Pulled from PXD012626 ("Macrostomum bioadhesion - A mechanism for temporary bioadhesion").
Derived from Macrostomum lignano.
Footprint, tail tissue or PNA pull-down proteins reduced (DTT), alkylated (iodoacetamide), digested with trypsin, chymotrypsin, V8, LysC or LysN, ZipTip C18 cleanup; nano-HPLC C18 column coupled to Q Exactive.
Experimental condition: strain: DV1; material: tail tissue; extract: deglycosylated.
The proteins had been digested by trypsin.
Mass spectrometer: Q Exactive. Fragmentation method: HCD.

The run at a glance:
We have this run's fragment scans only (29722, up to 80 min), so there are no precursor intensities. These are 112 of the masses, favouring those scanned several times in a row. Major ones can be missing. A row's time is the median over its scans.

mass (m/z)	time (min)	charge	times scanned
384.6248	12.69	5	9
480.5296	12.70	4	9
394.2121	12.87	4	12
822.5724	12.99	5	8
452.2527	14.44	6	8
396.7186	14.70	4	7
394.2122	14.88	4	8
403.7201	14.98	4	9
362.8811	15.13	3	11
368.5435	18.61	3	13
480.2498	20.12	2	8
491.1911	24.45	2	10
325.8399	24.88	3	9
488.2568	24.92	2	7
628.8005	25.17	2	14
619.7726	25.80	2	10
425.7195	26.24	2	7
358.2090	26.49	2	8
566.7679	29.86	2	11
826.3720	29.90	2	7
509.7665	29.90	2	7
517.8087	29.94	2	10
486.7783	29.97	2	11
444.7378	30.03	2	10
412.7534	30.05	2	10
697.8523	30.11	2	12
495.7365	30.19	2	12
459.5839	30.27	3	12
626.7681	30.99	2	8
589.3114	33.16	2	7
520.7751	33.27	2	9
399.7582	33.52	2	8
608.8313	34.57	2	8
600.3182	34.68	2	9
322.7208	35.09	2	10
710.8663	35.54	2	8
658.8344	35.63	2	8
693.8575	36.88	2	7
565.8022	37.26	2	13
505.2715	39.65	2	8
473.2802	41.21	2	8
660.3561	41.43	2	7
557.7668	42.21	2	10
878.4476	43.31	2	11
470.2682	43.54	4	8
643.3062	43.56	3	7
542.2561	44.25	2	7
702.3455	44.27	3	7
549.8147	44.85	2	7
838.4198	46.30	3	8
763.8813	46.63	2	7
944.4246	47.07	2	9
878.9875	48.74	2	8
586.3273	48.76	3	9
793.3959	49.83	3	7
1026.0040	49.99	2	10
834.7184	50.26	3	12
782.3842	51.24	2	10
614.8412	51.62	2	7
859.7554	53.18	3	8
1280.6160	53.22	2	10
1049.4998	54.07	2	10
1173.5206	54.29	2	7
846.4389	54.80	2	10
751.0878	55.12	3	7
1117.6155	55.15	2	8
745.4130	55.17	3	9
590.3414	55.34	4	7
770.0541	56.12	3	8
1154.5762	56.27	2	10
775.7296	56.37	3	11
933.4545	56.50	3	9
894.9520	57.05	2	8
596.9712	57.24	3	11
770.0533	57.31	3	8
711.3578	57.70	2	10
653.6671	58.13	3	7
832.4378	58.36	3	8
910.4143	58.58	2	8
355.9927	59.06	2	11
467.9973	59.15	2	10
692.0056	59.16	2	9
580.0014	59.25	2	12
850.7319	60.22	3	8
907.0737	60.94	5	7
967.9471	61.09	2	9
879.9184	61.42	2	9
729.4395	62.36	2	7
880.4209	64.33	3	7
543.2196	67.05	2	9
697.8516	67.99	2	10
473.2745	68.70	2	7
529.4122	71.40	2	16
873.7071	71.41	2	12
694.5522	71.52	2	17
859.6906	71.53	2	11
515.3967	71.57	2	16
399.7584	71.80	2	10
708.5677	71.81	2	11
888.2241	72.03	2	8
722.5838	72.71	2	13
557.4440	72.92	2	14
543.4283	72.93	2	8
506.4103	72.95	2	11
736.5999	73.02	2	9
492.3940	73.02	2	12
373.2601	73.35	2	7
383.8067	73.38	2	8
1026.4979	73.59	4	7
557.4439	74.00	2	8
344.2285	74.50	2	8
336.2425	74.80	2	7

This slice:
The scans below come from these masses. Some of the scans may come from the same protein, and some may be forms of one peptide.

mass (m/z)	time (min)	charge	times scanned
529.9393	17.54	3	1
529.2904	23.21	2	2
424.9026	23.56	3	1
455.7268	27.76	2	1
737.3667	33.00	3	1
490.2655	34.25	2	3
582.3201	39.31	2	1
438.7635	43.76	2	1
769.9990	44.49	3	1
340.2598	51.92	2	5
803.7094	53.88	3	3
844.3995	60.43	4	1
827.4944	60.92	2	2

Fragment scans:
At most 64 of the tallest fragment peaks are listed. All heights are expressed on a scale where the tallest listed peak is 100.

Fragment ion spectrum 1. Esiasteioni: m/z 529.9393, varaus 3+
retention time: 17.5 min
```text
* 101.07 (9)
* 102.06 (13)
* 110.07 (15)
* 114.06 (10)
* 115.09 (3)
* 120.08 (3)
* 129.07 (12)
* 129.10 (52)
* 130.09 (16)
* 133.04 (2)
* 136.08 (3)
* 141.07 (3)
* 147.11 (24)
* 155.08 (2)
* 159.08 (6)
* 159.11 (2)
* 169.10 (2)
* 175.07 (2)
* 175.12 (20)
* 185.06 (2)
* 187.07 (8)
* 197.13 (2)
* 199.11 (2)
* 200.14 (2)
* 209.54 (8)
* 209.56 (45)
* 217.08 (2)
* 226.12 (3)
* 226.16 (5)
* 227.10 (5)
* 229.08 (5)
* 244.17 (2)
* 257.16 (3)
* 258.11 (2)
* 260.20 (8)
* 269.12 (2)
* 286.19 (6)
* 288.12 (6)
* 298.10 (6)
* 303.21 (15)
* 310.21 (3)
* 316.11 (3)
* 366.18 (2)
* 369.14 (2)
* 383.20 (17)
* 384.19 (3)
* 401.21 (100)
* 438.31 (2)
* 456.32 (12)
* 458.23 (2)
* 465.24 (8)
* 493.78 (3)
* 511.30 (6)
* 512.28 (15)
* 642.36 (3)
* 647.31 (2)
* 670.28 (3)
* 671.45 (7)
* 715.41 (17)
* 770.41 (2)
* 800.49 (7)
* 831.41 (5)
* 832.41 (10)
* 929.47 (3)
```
Interpretation: unassigned

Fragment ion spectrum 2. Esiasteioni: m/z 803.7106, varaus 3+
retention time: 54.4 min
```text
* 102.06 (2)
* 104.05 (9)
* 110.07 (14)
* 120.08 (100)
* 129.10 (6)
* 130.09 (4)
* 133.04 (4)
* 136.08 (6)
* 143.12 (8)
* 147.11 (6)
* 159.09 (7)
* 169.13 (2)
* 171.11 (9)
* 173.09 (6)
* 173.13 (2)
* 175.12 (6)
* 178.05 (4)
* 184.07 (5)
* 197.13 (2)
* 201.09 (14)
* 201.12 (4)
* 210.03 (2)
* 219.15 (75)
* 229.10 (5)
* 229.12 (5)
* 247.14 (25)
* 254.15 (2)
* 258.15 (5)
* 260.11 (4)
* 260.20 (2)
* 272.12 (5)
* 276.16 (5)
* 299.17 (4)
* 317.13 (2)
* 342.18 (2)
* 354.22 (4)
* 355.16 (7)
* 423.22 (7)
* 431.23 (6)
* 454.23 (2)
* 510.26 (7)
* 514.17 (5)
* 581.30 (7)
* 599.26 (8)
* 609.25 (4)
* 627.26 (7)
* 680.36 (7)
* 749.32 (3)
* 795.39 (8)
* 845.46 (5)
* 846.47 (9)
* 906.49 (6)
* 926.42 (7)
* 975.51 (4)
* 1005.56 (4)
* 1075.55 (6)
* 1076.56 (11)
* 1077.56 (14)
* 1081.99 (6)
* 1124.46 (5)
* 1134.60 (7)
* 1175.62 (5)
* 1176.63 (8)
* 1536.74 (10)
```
Interpretation: FVIDC[Carbamidomethyl]THPVEDGIMDVASFEK (confidence 75%); alternatively FVLDC[Carbamidomethyl]THPVEDGIMDVASFEK (confidence 25%)
Leucine and isoleucine cannot be told apart here.
From: Large ribosomal subunit protein eL22 (BOX15_Mlig002252g2, A0A267DFX9)
Peak labels for the leading candidate: 120.08 -> imm. F | 219.15 -> a(2) | 247.14 -> b(2) | 110.07 -> imm. H | 1536.74 -> y(14) | 104.05 -> imm. M | 171.11 -> int GI | 143.12 -> int GI-CO | 795.39 -> y(7) | 423.22 -> y(3) | 510.26 -> y(4) | 581.30 -> y(5) | 680.36 -> y(6) | 926.42 -> y(8) | 1081.99 -> y(19)++ | 147.11 -> y(1) | 129.10 -> y(1)-H2O | 258.15 -> y(2)-H2O | 514.17 -> int DC[Carbamidomethyl]TH | 276.16 -> y(2) | 229.12 -> int ID | 130.09 -> y(1)-NH3 | 133.04 -> imm. C(cam) | 201.12 -> int ID-CO | 197.13 -> int PV | 169.13 -> int PV-CO | 102.06 -> imm. E

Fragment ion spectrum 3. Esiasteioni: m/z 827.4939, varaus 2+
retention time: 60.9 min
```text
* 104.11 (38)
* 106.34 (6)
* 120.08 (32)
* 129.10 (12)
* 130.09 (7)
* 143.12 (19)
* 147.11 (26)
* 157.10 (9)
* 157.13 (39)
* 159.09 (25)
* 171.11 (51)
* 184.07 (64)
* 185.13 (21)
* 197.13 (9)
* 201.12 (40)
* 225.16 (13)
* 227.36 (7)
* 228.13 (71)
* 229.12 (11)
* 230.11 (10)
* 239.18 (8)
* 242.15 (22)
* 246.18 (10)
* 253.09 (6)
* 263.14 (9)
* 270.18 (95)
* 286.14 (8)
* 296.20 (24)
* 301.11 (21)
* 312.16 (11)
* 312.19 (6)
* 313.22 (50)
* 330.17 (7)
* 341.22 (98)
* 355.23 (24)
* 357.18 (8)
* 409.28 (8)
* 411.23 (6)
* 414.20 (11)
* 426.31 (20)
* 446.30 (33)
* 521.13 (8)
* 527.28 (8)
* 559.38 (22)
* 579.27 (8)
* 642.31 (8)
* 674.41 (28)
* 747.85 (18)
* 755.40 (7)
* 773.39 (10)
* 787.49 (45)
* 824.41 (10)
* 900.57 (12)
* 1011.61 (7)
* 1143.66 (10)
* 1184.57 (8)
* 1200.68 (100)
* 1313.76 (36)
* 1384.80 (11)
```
Interpretation: IGVAIGDQILDLSLVK (confidence 99%)
From: Fumarylacetoacetase (BOX15_Mlig033367g2, A0A267GRP9)
Peak labels: 1200.68 -> y(11) | 341.22 -> b(4) | 270.18 -> b(3) | 228.13 -> int GVA | 171.11 -> b(2) | 313.22 -> a(4) | 787.49 -> y(7) | 201.12 -> int LS | 157.13 -> int AI-CO | 1313.76 -> y(12) | 446.30 -> y(4) | 674.41 -> y(6) | 147.11 -> y(1) | 355.23 -> int QIL | 242.15 -> int QI | 559.38 -> y(5) | 185.13 -> int AI | 301.11 -> int GDQ | 143.12 -> a(2) | 900.57 -> y(8) | 129.10 -> y(1)-H2O | 1384.80 -> y(13) | 229.12 -> int LD | 414.20 -> int IGDQ | 246.18 -> y(2) | 1143.66 -> y(10) | 157.10 -> int GV | 286.14 -> int IGD | 357.18 -> int DQI | 130.09 -> y(1)-NH3 | 1011.61 -> y(9)-NH3

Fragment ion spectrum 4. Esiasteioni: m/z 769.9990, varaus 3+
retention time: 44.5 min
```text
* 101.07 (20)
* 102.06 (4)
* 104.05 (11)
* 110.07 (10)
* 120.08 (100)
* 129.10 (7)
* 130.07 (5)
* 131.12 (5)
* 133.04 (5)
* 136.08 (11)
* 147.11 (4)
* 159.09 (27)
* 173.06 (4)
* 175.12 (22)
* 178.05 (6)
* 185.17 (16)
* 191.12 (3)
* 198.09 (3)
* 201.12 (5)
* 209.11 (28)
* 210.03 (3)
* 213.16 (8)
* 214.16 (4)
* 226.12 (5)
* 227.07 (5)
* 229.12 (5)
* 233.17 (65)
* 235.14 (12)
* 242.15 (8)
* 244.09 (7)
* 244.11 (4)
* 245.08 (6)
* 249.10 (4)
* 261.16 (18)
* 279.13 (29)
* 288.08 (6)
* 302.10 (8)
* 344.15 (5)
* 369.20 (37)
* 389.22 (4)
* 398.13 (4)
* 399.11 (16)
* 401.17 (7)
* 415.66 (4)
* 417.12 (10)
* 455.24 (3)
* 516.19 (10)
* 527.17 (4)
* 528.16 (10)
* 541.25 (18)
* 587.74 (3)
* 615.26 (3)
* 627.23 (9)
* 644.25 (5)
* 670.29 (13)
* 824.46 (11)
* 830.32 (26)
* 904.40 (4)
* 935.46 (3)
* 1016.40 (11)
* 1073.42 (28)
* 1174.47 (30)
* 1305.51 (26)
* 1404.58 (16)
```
Interpretation: FLQDGDEVVMTGWC[Carbamidomethyl]EGDGHR (confidence 99%)
From: Fumarylacetoacetase (BOX15_Mlig033367g2, A0A267GRP9)
Peak labels: 120.08 -> imm. F | 233.17 -> a(2) | 369.20 -> y(3) | 1174.47 -> y(10) | 1073.42 -> y(9) | 159.09 -> imm. W | 1305.51 -> y(11) | 830.32 -> y(7) | 175.12 -> y(1) | 101.07 -> imm. Q | 261.16 -> b(2) | 541.25 -> y(5) | 1404.58 -> y(12) | 670.29 -> y(6) | 104.05 -> imm. M | 1016.40 -> y(8) | 110.07 -> imm. H | 417.12 -> int DGDE | 302.10 -> int GDE | 242.15 -> int LQ | 401.17 -> int GDEV | 244.09 -> int QD | 288.08 -> int DGD | 245.08 -> int DE | 227.07 -> int DE-H2O | 201.12 -> int EV-CO | 133.04 -> imm. C(cam) | 229.12 -> int EV | 644.25 -> y(11)-H2O++ | 344.15 -> int DEV | 904.40 -> b(8) | 102.06 -> imm. E | 389.22 -> b(3) | 415.66 -> y(7)++ | 244.11 -> int GW | 214.16 -> int LQ-CO | 173.06 -> int DG | 587.74 -> y(10)++

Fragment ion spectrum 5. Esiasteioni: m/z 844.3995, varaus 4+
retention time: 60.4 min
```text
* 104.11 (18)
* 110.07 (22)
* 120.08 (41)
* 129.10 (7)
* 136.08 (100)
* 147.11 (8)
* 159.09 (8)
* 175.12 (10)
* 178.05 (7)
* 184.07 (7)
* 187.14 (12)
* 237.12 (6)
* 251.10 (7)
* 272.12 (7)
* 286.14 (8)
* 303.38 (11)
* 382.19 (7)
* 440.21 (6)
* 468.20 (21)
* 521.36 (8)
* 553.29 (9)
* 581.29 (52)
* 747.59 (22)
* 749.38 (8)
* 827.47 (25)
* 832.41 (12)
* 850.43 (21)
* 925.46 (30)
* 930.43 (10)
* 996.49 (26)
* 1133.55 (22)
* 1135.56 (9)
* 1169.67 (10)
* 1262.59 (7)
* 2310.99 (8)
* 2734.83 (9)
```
Interpretation: AQMHLPATIGDYTDFYSSIEHATNVGTMFR isolated at M+1 (confidence 90%)
From: Fumarylacetoacetase (BOX15_Mlig033367g2, A0A267GRP9)
Peak labels: 136.08 -> imm. Y | 581.29 -> b(5) | 120.08 -> imm. F | 925.46 -> y(8) | 996.49 -> y(9) | 110.07 -> imm. H | 1133.55 -> y(10) | 468.20 -> b(4) | 850.43 -> b(8) | 832.41 -> b(8)-H2O | 175.12 -> y(1) | 930.43 -> y(16)++ | 553.29 -> a(5) | 1135.56 -> b(11) | 749.38 -> b(7) | 286.14 -> int IGD | 382.19 -> int MHL | 1262.59 -> y(11) | 251.10 -> int YS | 440.21 -> a(4)

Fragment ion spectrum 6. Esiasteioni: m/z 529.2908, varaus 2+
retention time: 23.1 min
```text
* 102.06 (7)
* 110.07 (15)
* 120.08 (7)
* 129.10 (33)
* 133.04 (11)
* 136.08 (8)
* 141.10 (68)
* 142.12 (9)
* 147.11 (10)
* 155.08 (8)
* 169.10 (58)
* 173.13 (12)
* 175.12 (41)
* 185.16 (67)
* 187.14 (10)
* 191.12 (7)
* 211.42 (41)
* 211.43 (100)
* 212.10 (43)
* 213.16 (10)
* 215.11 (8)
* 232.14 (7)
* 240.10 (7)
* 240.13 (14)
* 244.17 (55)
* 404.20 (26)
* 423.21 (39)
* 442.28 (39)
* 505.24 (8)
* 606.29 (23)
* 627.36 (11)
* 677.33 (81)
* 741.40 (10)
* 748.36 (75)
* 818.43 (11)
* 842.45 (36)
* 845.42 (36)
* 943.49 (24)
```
Interpretation: VLPAATTC[Carbamidomethyl]PK (confidence 99%)
From: Fumarylacetoacetase (BOX15_Mlig033367g2, A0A267GRP9)
Peak labels: 677.33 -> y(6) | 748.36 -> y(7) | 141.10 -> int PA-CO | 185.16 -> a(2) | 169.10 -> int PA | 244.17 -> y(2) | 423.21 -> y(8)++ | 845.42 -> y(8) | 129.10 -> y(1)-H2O | 404.20 -> y(3) | 606.29 -> y(5) | 240.13 -> int PAA | 133.04 -> imm. C(cam) | 147.11 -> y(1) | 213.16 -> b(2) | 505.24 -> y(4)

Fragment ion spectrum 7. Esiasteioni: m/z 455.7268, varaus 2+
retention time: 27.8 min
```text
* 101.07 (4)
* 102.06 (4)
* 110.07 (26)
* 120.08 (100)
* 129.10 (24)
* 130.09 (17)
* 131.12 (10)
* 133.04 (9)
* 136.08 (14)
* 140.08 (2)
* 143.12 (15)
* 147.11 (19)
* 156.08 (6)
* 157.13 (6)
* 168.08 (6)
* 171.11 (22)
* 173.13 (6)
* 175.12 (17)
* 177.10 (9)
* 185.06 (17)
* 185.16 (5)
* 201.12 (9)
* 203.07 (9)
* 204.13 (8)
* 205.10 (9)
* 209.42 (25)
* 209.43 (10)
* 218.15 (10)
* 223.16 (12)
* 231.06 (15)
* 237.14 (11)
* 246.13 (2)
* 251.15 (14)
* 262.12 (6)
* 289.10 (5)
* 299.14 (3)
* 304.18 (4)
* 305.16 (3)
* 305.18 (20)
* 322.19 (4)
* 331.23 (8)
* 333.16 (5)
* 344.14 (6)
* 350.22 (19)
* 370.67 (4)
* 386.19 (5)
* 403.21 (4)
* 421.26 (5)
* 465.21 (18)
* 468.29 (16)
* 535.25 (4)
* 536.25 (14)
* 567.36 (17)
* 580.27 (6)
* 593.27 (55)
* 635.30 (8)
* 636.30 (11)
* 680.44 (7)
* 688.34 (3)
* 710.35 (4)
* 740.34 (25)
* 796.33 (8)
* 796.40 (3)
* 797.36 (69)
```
Interpretation: IGFGAC[Carbamidomethyl]TGK (confidence 99%)
From: Fumarylacetoacetase (BOX15_Mlig033367g2, A0A267GRP9)
Peak labels: 120.08 -> imm. F | 797.36 -> y(8) | 593.27 -> y(6) | 740.34 -> y(7) | 129.10 -> y(1)-H2O | 171.11 -> b(2) | 305.18 -> y(3) | 147.11 -> y(1) | 465.21 -> y(4) | 130.09 -> y(1)-NH3 | 143.12 -> a(2) | 536.25 -> y(5) | 133.04 -> imm. C(cam) | 177.10 -> int GF-CO | 205.10 -> int GF | 204.13 -> y(2) | 262.12 -> int GFG | 333.16 -> int GFGA | 289.10 -> int GAC[Carbamidomethyl] | 370.67 -> y(7)++
Apparently also in the isolation window: DDLVHIAK/2 at m/z 455.75, with 218.15 -> y(2) | 231.06 -> b(2) | 331.23 -> y(3) | 344.14 -> b(3) | 468.29 -> y(4) | 567.36 -> y(5) | 580.27 -> b(5) | 680.44 -> y(6)

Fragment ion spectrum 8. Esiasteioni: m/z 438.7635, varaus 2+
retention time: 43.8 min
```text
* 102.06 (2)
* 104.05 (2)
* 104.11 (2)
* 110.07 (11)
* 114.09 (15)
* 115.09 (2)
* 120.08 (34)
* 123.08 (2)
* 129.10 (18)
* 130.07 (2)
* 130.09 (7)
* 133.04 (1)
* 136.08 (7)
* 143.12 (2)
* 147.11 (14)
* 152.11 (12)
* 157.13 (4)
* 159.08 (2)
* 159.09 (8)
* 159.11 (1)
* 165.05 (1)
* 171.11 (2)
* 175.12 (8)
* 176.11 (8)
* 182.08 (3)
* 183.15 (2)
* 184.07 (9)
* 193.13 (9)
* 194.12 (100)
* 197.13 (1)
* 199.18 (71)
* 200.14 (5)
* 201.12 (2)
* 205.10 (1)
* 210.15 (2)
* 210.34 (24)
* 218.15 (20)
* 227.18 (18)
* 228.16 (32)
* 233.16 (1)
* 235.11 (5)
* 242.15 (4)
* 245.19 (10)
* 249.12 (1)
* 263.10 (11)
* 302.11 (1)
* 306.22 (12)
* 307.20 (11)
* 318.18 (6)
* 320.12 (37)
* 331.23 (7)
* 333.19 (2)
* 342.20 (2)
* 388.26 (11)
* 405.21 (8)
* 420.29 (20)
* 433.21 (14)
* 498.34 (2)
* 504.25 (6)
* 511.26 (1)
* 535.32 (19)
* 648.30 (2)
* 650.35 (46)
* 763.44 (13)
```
Interpretation: LIDFGLAK (confidence 50%); alternatively IIDFGLAK (confidence 50%)
Leucine and isoleucine cannot be told apart here.
From: Protein kinase domain-containing protein (A0A1I8JI13)
Peak labels for the leading candidate: 199.18 -> a(2) | 650.35 -> y(6) | 320.12 -> int DFG | 120.08 -> imm. F | 218.15 -> y(2) | 535.32 -> y(5) | 129.10 -> y(1)-H2O | 227.18 -> b(2) | 147.11 -> y(1) | 433.21 -> int IDFG | 763.44 -> y(7) | 388.26 -> y(4) | 130.09 -> y(1)-NH3 | 331.23 -> y(3) | 318.18 -> int FGL | 200.14 -> y(2)-H2O | 242.15 -> int GLA | 201.12 -> y(2)-NH3 | 342.20 -> b(3)

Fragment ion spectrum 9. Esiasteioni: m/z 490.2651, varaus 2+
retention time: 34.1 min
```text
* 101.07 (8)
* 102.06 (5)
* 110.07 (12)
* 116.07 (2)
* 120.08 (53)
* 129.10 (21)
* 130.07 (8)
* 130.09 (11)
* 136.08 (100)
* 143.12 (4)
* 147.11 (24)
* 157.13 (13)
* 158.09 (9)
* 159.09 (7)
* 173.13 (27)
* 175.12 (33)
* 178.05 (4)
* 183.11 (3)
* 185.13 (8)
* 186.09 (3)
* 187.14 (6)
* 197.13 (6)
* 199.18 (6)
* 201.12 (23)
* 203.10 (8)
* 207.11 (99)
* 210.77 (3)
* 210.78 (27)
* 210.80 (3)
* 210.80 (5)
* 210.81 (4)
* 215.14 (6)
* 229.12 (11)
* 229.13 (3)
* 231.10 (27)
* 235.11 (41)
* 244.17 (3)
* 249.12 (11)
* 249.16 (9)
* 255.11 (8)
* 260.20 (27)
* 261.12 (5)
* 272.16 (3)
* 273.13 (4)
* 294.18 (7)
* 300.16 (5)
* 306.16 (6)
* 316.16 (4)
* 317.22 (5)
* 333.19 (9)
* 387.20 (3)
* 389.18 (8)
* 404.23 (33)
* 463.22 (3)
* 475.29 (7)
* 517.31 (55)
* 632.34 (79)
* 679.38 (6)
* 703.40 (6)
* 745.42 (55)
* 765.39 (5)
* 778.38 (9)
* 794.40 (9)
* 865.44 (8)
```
Interpretation: IADGFSAGLK isolated at M+1 (confidence 80%); alternatively none of these (confidence 20%)
From: Protein kinase domain-containing protein (A0A1I8JI13), if the peptide is right
Peak labels: 120.08 -> imm. F | 260.20 -> y(2) | 147.11 -> y(1) | 129.10 -> y(1)-H2O | 157.13 -> a(2) | 130.09 -> y(1)-NH3 | 794.40 -> y(8) | 185.13 -> b(2) | 865.44 -> y(9) | 475.29 -> y(5) | 679.38 -> y(7) | 300.16 -> b(3) | 317.22 -> y(3) | 272.16 -> a(3)

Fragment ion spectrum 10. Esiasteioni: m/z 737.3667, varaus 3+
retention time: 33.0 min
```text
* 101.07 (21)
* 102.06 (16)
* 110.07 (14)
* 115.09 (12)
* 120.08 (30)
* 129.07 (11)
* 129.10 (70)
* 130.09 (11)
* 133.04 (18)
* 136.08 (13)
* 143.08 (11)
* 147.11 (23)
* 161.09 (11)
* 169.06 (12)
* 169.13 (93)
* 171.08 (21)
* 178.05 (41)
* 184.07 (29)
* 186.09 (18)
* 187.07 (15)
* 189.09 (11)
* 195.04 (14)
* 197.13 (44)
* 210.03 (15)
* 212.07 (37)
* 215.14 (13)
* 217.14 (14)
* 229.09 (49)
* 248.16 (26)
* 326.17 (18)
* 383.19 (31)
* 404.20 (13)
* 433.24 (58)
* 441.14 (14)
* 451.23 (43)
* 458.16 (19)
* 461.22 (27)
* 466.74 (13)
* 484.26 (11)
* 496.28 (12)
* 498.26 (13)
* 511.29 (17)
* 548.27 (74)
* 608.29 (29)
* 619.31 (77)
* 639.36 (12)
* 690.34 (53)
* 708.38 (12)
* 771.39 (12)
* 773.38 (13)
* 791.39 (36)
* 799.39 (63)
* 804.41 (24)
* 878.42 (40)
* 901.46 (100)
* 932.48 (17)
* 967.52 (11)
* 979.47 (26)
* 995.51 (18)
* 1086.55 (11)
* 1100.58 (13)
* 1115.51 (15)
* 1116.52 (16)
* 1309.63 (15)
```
Interpretation: RPVGQTC[Carbamidomethyl]PVEGQPPVFGPC[Carbamidomethyl]K (confidence 99%)
From: Fumarylacetoacetase (BOX15_Mlig033367g2, A0A267GRP9)
Peak labels: 901.46 -> y(8) | 129.10 -> y(1)-H2O | 799.39 -> b(7) | 451.23 -> y(8)++ | 878.42 -> b(8)-H2O | 383.19 -> int PVEG | 120.08 -> imm. F | 608.29 -> y(5) | 461.22 -> y(4) | 804.41 -> y(7) | 147.11 -> y(1) | 101.07 -> imm. Q | 995.51 -> b(9) | 133.04 -> imm. C(cam) | 326.17 -> int PVE | 102.06 -> imm. E | 1309.63 -> b(12) | 404.20 -> y(3) | 498.26 -> b(9)++ | 771.39 -> a(7) | 639.36 -> b(6) | 967.52 -> a(9) | 1086.55 -> y(10) | 130.09 -> y(1)-NH3

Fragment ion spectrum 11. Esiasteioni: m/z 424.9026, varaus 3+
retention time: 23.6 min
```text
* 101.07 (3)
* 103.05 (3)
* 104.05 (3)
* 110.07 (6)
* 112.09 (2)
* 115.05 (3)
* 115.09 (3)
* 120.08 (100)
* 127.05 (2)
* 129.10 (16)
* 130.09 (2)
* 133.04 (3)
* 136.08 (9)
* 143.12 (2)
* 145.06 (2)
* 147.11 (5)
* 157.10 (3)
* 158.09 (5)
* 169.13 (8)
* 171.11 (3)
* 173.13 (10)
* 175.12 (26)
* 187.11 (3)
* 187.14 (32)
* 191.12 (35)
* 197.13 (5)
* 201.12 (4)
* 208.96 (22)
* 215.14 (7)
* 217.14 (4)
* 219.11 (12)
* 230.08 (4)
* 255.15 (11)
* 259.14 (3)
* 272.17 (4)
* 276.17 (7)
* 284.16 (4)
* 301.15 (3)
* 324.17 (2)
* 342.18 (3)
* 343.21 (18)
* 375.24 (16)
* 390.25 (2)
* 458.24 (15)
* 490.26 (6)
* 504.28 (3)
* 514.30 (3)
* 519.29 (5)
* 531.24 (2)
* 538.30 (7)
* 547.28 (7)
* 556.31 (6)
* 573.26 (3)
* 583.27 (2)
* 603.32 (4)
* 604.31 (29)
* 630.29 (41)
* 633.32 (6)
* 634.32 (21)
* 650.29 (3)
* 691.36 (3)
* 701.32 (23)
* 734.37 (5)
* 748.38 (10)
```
Interpretation: GSKPVSLGGDVTR (confidence 99%)
From: Fumarylacetoacetase (BOX15_Mlig033367g2, A0A267GRP9)
Peak labels: 604.31 -> y(6) | 175.12 -> y(1) | 375.24 -> y(3) | 255.15 -> b(3)-H2O | 276.17 -> y(2) | 547.28 -> y(5) | 538.30 -> b(6)-H2O | 490.26 -> y(4) | 556.31 -> b(6) | 158.09 -> y(1)-NH3 | 230.08 -> int GGD | 284.16 -> int PVS | 259.14 -> y(2)-NH3 | 145.06 -> b(2) | 112.09 -> imm. R-NH3 | 127.05 -> b(2)-H2O

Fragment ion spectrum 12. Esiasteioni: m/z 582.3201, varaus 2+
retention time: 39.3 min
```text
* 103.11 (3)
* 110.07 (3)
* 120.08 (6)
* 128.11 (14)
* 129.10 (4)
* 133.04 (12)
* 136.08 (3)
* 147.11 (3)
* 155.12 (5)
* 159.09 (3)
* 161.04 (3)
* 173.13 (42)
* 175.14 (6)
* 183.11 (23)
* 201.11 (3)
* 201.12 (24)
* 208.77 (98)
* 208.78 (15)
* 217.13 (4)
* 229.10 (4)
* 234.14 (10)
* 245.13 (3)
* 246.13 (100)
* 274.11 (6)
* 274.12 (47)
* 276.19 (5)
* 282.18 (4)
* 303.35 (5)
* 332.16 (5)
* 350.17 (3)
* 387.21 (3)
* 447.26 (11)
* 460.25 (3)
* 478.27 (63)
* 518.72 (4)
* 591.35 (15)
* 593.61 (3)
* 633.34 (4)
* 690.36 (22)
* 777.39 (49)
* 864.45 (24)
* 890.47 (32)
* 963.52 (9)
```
Interpretation: VTVSADIPFSK (confidence 99%)
From: Large ribosomal subunit protein eL22 (BOX15_Mlig002252g2, A0A267DFX9)
Peak labels: 478.27 -> y(4) | 173.13 -> a(2) | 201.12 -> b(2) | 864.45 -> y(8) | 183.11 -> b(2)-H2O | 591.35 -> y(5) | 234.14 -> y(2) | 963.52 -> y(9) | 274.11 -> int SAD | 120.08 -> imm. F | 332.16 -> int PFS | 282.18 -> b(3)-H2O | 129.10 -> y(1)-H2O | 460.25 -> y(4)-H2O | 147.11 -> y(1)

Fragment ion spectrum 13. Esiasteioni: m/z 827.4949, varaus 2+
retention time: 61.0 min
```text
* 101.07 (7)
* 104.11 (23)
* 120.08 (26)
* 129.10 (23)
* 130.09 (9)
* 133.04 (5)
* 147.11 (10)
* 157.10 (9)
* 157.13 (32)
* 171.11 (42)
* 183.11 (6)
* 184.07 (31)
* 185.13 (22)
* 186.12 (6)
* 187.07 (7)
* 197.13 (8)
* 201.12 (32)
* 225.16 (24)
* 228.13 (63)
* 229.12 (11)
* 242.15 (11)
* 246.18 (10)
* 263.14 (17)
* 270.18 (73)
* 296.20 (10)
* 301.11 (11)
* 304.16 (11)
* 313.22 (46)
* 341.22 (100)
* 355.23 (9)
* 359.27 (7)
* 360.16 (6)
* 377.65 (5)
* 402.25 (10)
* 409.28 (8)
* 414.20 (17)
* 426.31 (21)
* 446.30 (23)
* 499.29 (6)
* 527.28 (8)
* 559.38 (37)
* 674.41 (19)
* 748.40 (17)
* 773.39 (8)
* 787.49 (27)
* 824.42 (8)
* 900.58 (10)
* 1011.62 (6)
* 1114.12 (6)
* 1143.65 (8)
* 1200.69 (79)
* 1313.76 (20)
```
The same precursor as scan 3 and at about the same time. Shared peaks include that scan's y(4), y(5), y(6), y(7), y(8), y(10), y(11) and y(12).
Interpretation: IGVAIGDQILDLSLVK (confidence 99%)
From: Fumarylacetoacetase (BOX15_Mlig033367g2, A0A267GRP9)
Peak labels: 341.22 -> b(4) | 1200.69 -> y(11) | 270.18 -> b(3) | 228.13 -> int GVA | 313.22 -> a(4) | 171.11 -> b(2) | 559.38 -> y(5) | 157.13 -> int AI-CO | 201.12 -> int LS | 787.49 -> y(7) | 446.30 -> y(4) | 129.10 -> y(1)-H2O | 185.13 -> int AI | 1313.76 -> y(12) | 674.41 -> y(6) | 414.20 -> int IGDQ | 301.11 -> int GDQ | 242.15 -> int QI | 229.12 -> int LD | 246.18 -> y(2) | 900.58 -> y(8) | 147.11 -> y(1) | 355.23 -> int QIL | 157.10 -> int GV | 130.09 -> y(1)-NH3 | 1143.65 -> y(10) | 101.07 -> imm. Q | 359.27 -> y(3) | 1011.62 -> y(9)-NH3 | 183.11 -> int LS-H2O

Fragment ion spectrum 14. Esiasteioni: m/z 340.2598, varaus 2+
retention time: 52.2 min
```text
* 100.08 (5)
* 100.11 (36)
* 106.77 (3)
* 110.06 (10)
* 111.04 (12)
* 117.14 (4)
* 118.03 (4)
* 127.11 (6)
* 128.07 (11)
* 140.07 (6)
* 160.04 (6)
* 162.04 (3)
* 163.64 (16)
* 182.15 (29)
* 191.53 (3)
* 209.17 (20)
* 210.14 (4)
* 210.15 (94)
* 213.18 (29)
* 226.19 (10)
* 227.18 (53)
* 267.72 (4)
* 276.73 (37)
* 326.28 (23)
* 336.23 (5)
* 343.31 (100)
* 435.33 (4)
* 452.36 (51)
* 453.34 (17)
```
Interpretation: no confident match

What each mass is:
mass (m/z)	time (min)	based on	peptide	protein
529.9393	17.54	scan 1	not assigned	-
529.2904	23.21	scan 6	VLPAATTC[Carbamidomethyl]PK	Fumarylacetoacetase (A0A267GRP9)
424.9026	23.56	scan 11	GSKPVSLGGDVTR	Fumarylacetoacetase (A0A267GRP9)
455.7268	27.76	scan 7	IGFGAC[Carbamidomethyl]TGK	Fumarylacetoacetase (A0A267GRP9)
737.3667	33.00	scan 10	RPVGQTC[Carbamidomethyl]PVEGQPPVFGPC[Carbamidomethyl]K	Fumarylacetoacetase (A0A267GRP9)
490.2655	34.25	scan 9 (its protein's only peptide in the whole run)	IADGFSAGLK isolated at M+1 (uncertain)	Protein kinase domain-containing protein (A0A1I8JI13), if the peptide is right (rests on one peptide)
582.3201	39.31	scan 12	VTVSADIPFSK	Large ribosomal subunit protein eL22 (A0A267DFX9)
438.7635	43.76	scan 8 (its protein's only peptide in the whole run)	LIDFGLAK (I or L uncertain)	Protein kinase domain-containing protein (A0A1I8JI13) (rests on one peptide)
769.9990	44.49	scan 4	FLQDGDEVVMTGWC[Carbamidomethyl]EGDGHR	Fumarylacetoacetase (A0A267GRP9)
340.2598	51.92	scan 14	not assigned	-
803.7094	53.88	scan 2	FVIDC[Carbamidomethyl]THPVEDGIMDVASFEK (I or L uncertain)	Large ribosomal subunit protein eL22 (A0A267DFX9)
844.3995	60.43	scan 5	AQMHLPATIGDYTDFYSSIEHATNVGTMFR isolated at M+1	Fumarylacetoacetase (A0A267GRP9)
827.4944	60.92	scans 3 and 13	IGVAIGDQILDLSLVK	Fumarylacetoacetase (A0A267GRP9)

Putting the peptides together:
- Scans 2 and 12: 2 peptides of Large ribosomal subunit protein eL22 (BOX15_Mlig002252g2, A0A267DFX9). These scans cover residues 25-45 and 73-83 of its 132 residues.
- Scans 3, 4, 5, 6, 7, 10, 11 and 13: 7 peptides of Fumarylacetoacetase (BOX15_Mlig033367g2, A0A267GRP9). These scans cover residues 36-51, 117-146, 179-198, 373-385 and 387-425 of its 425 residues.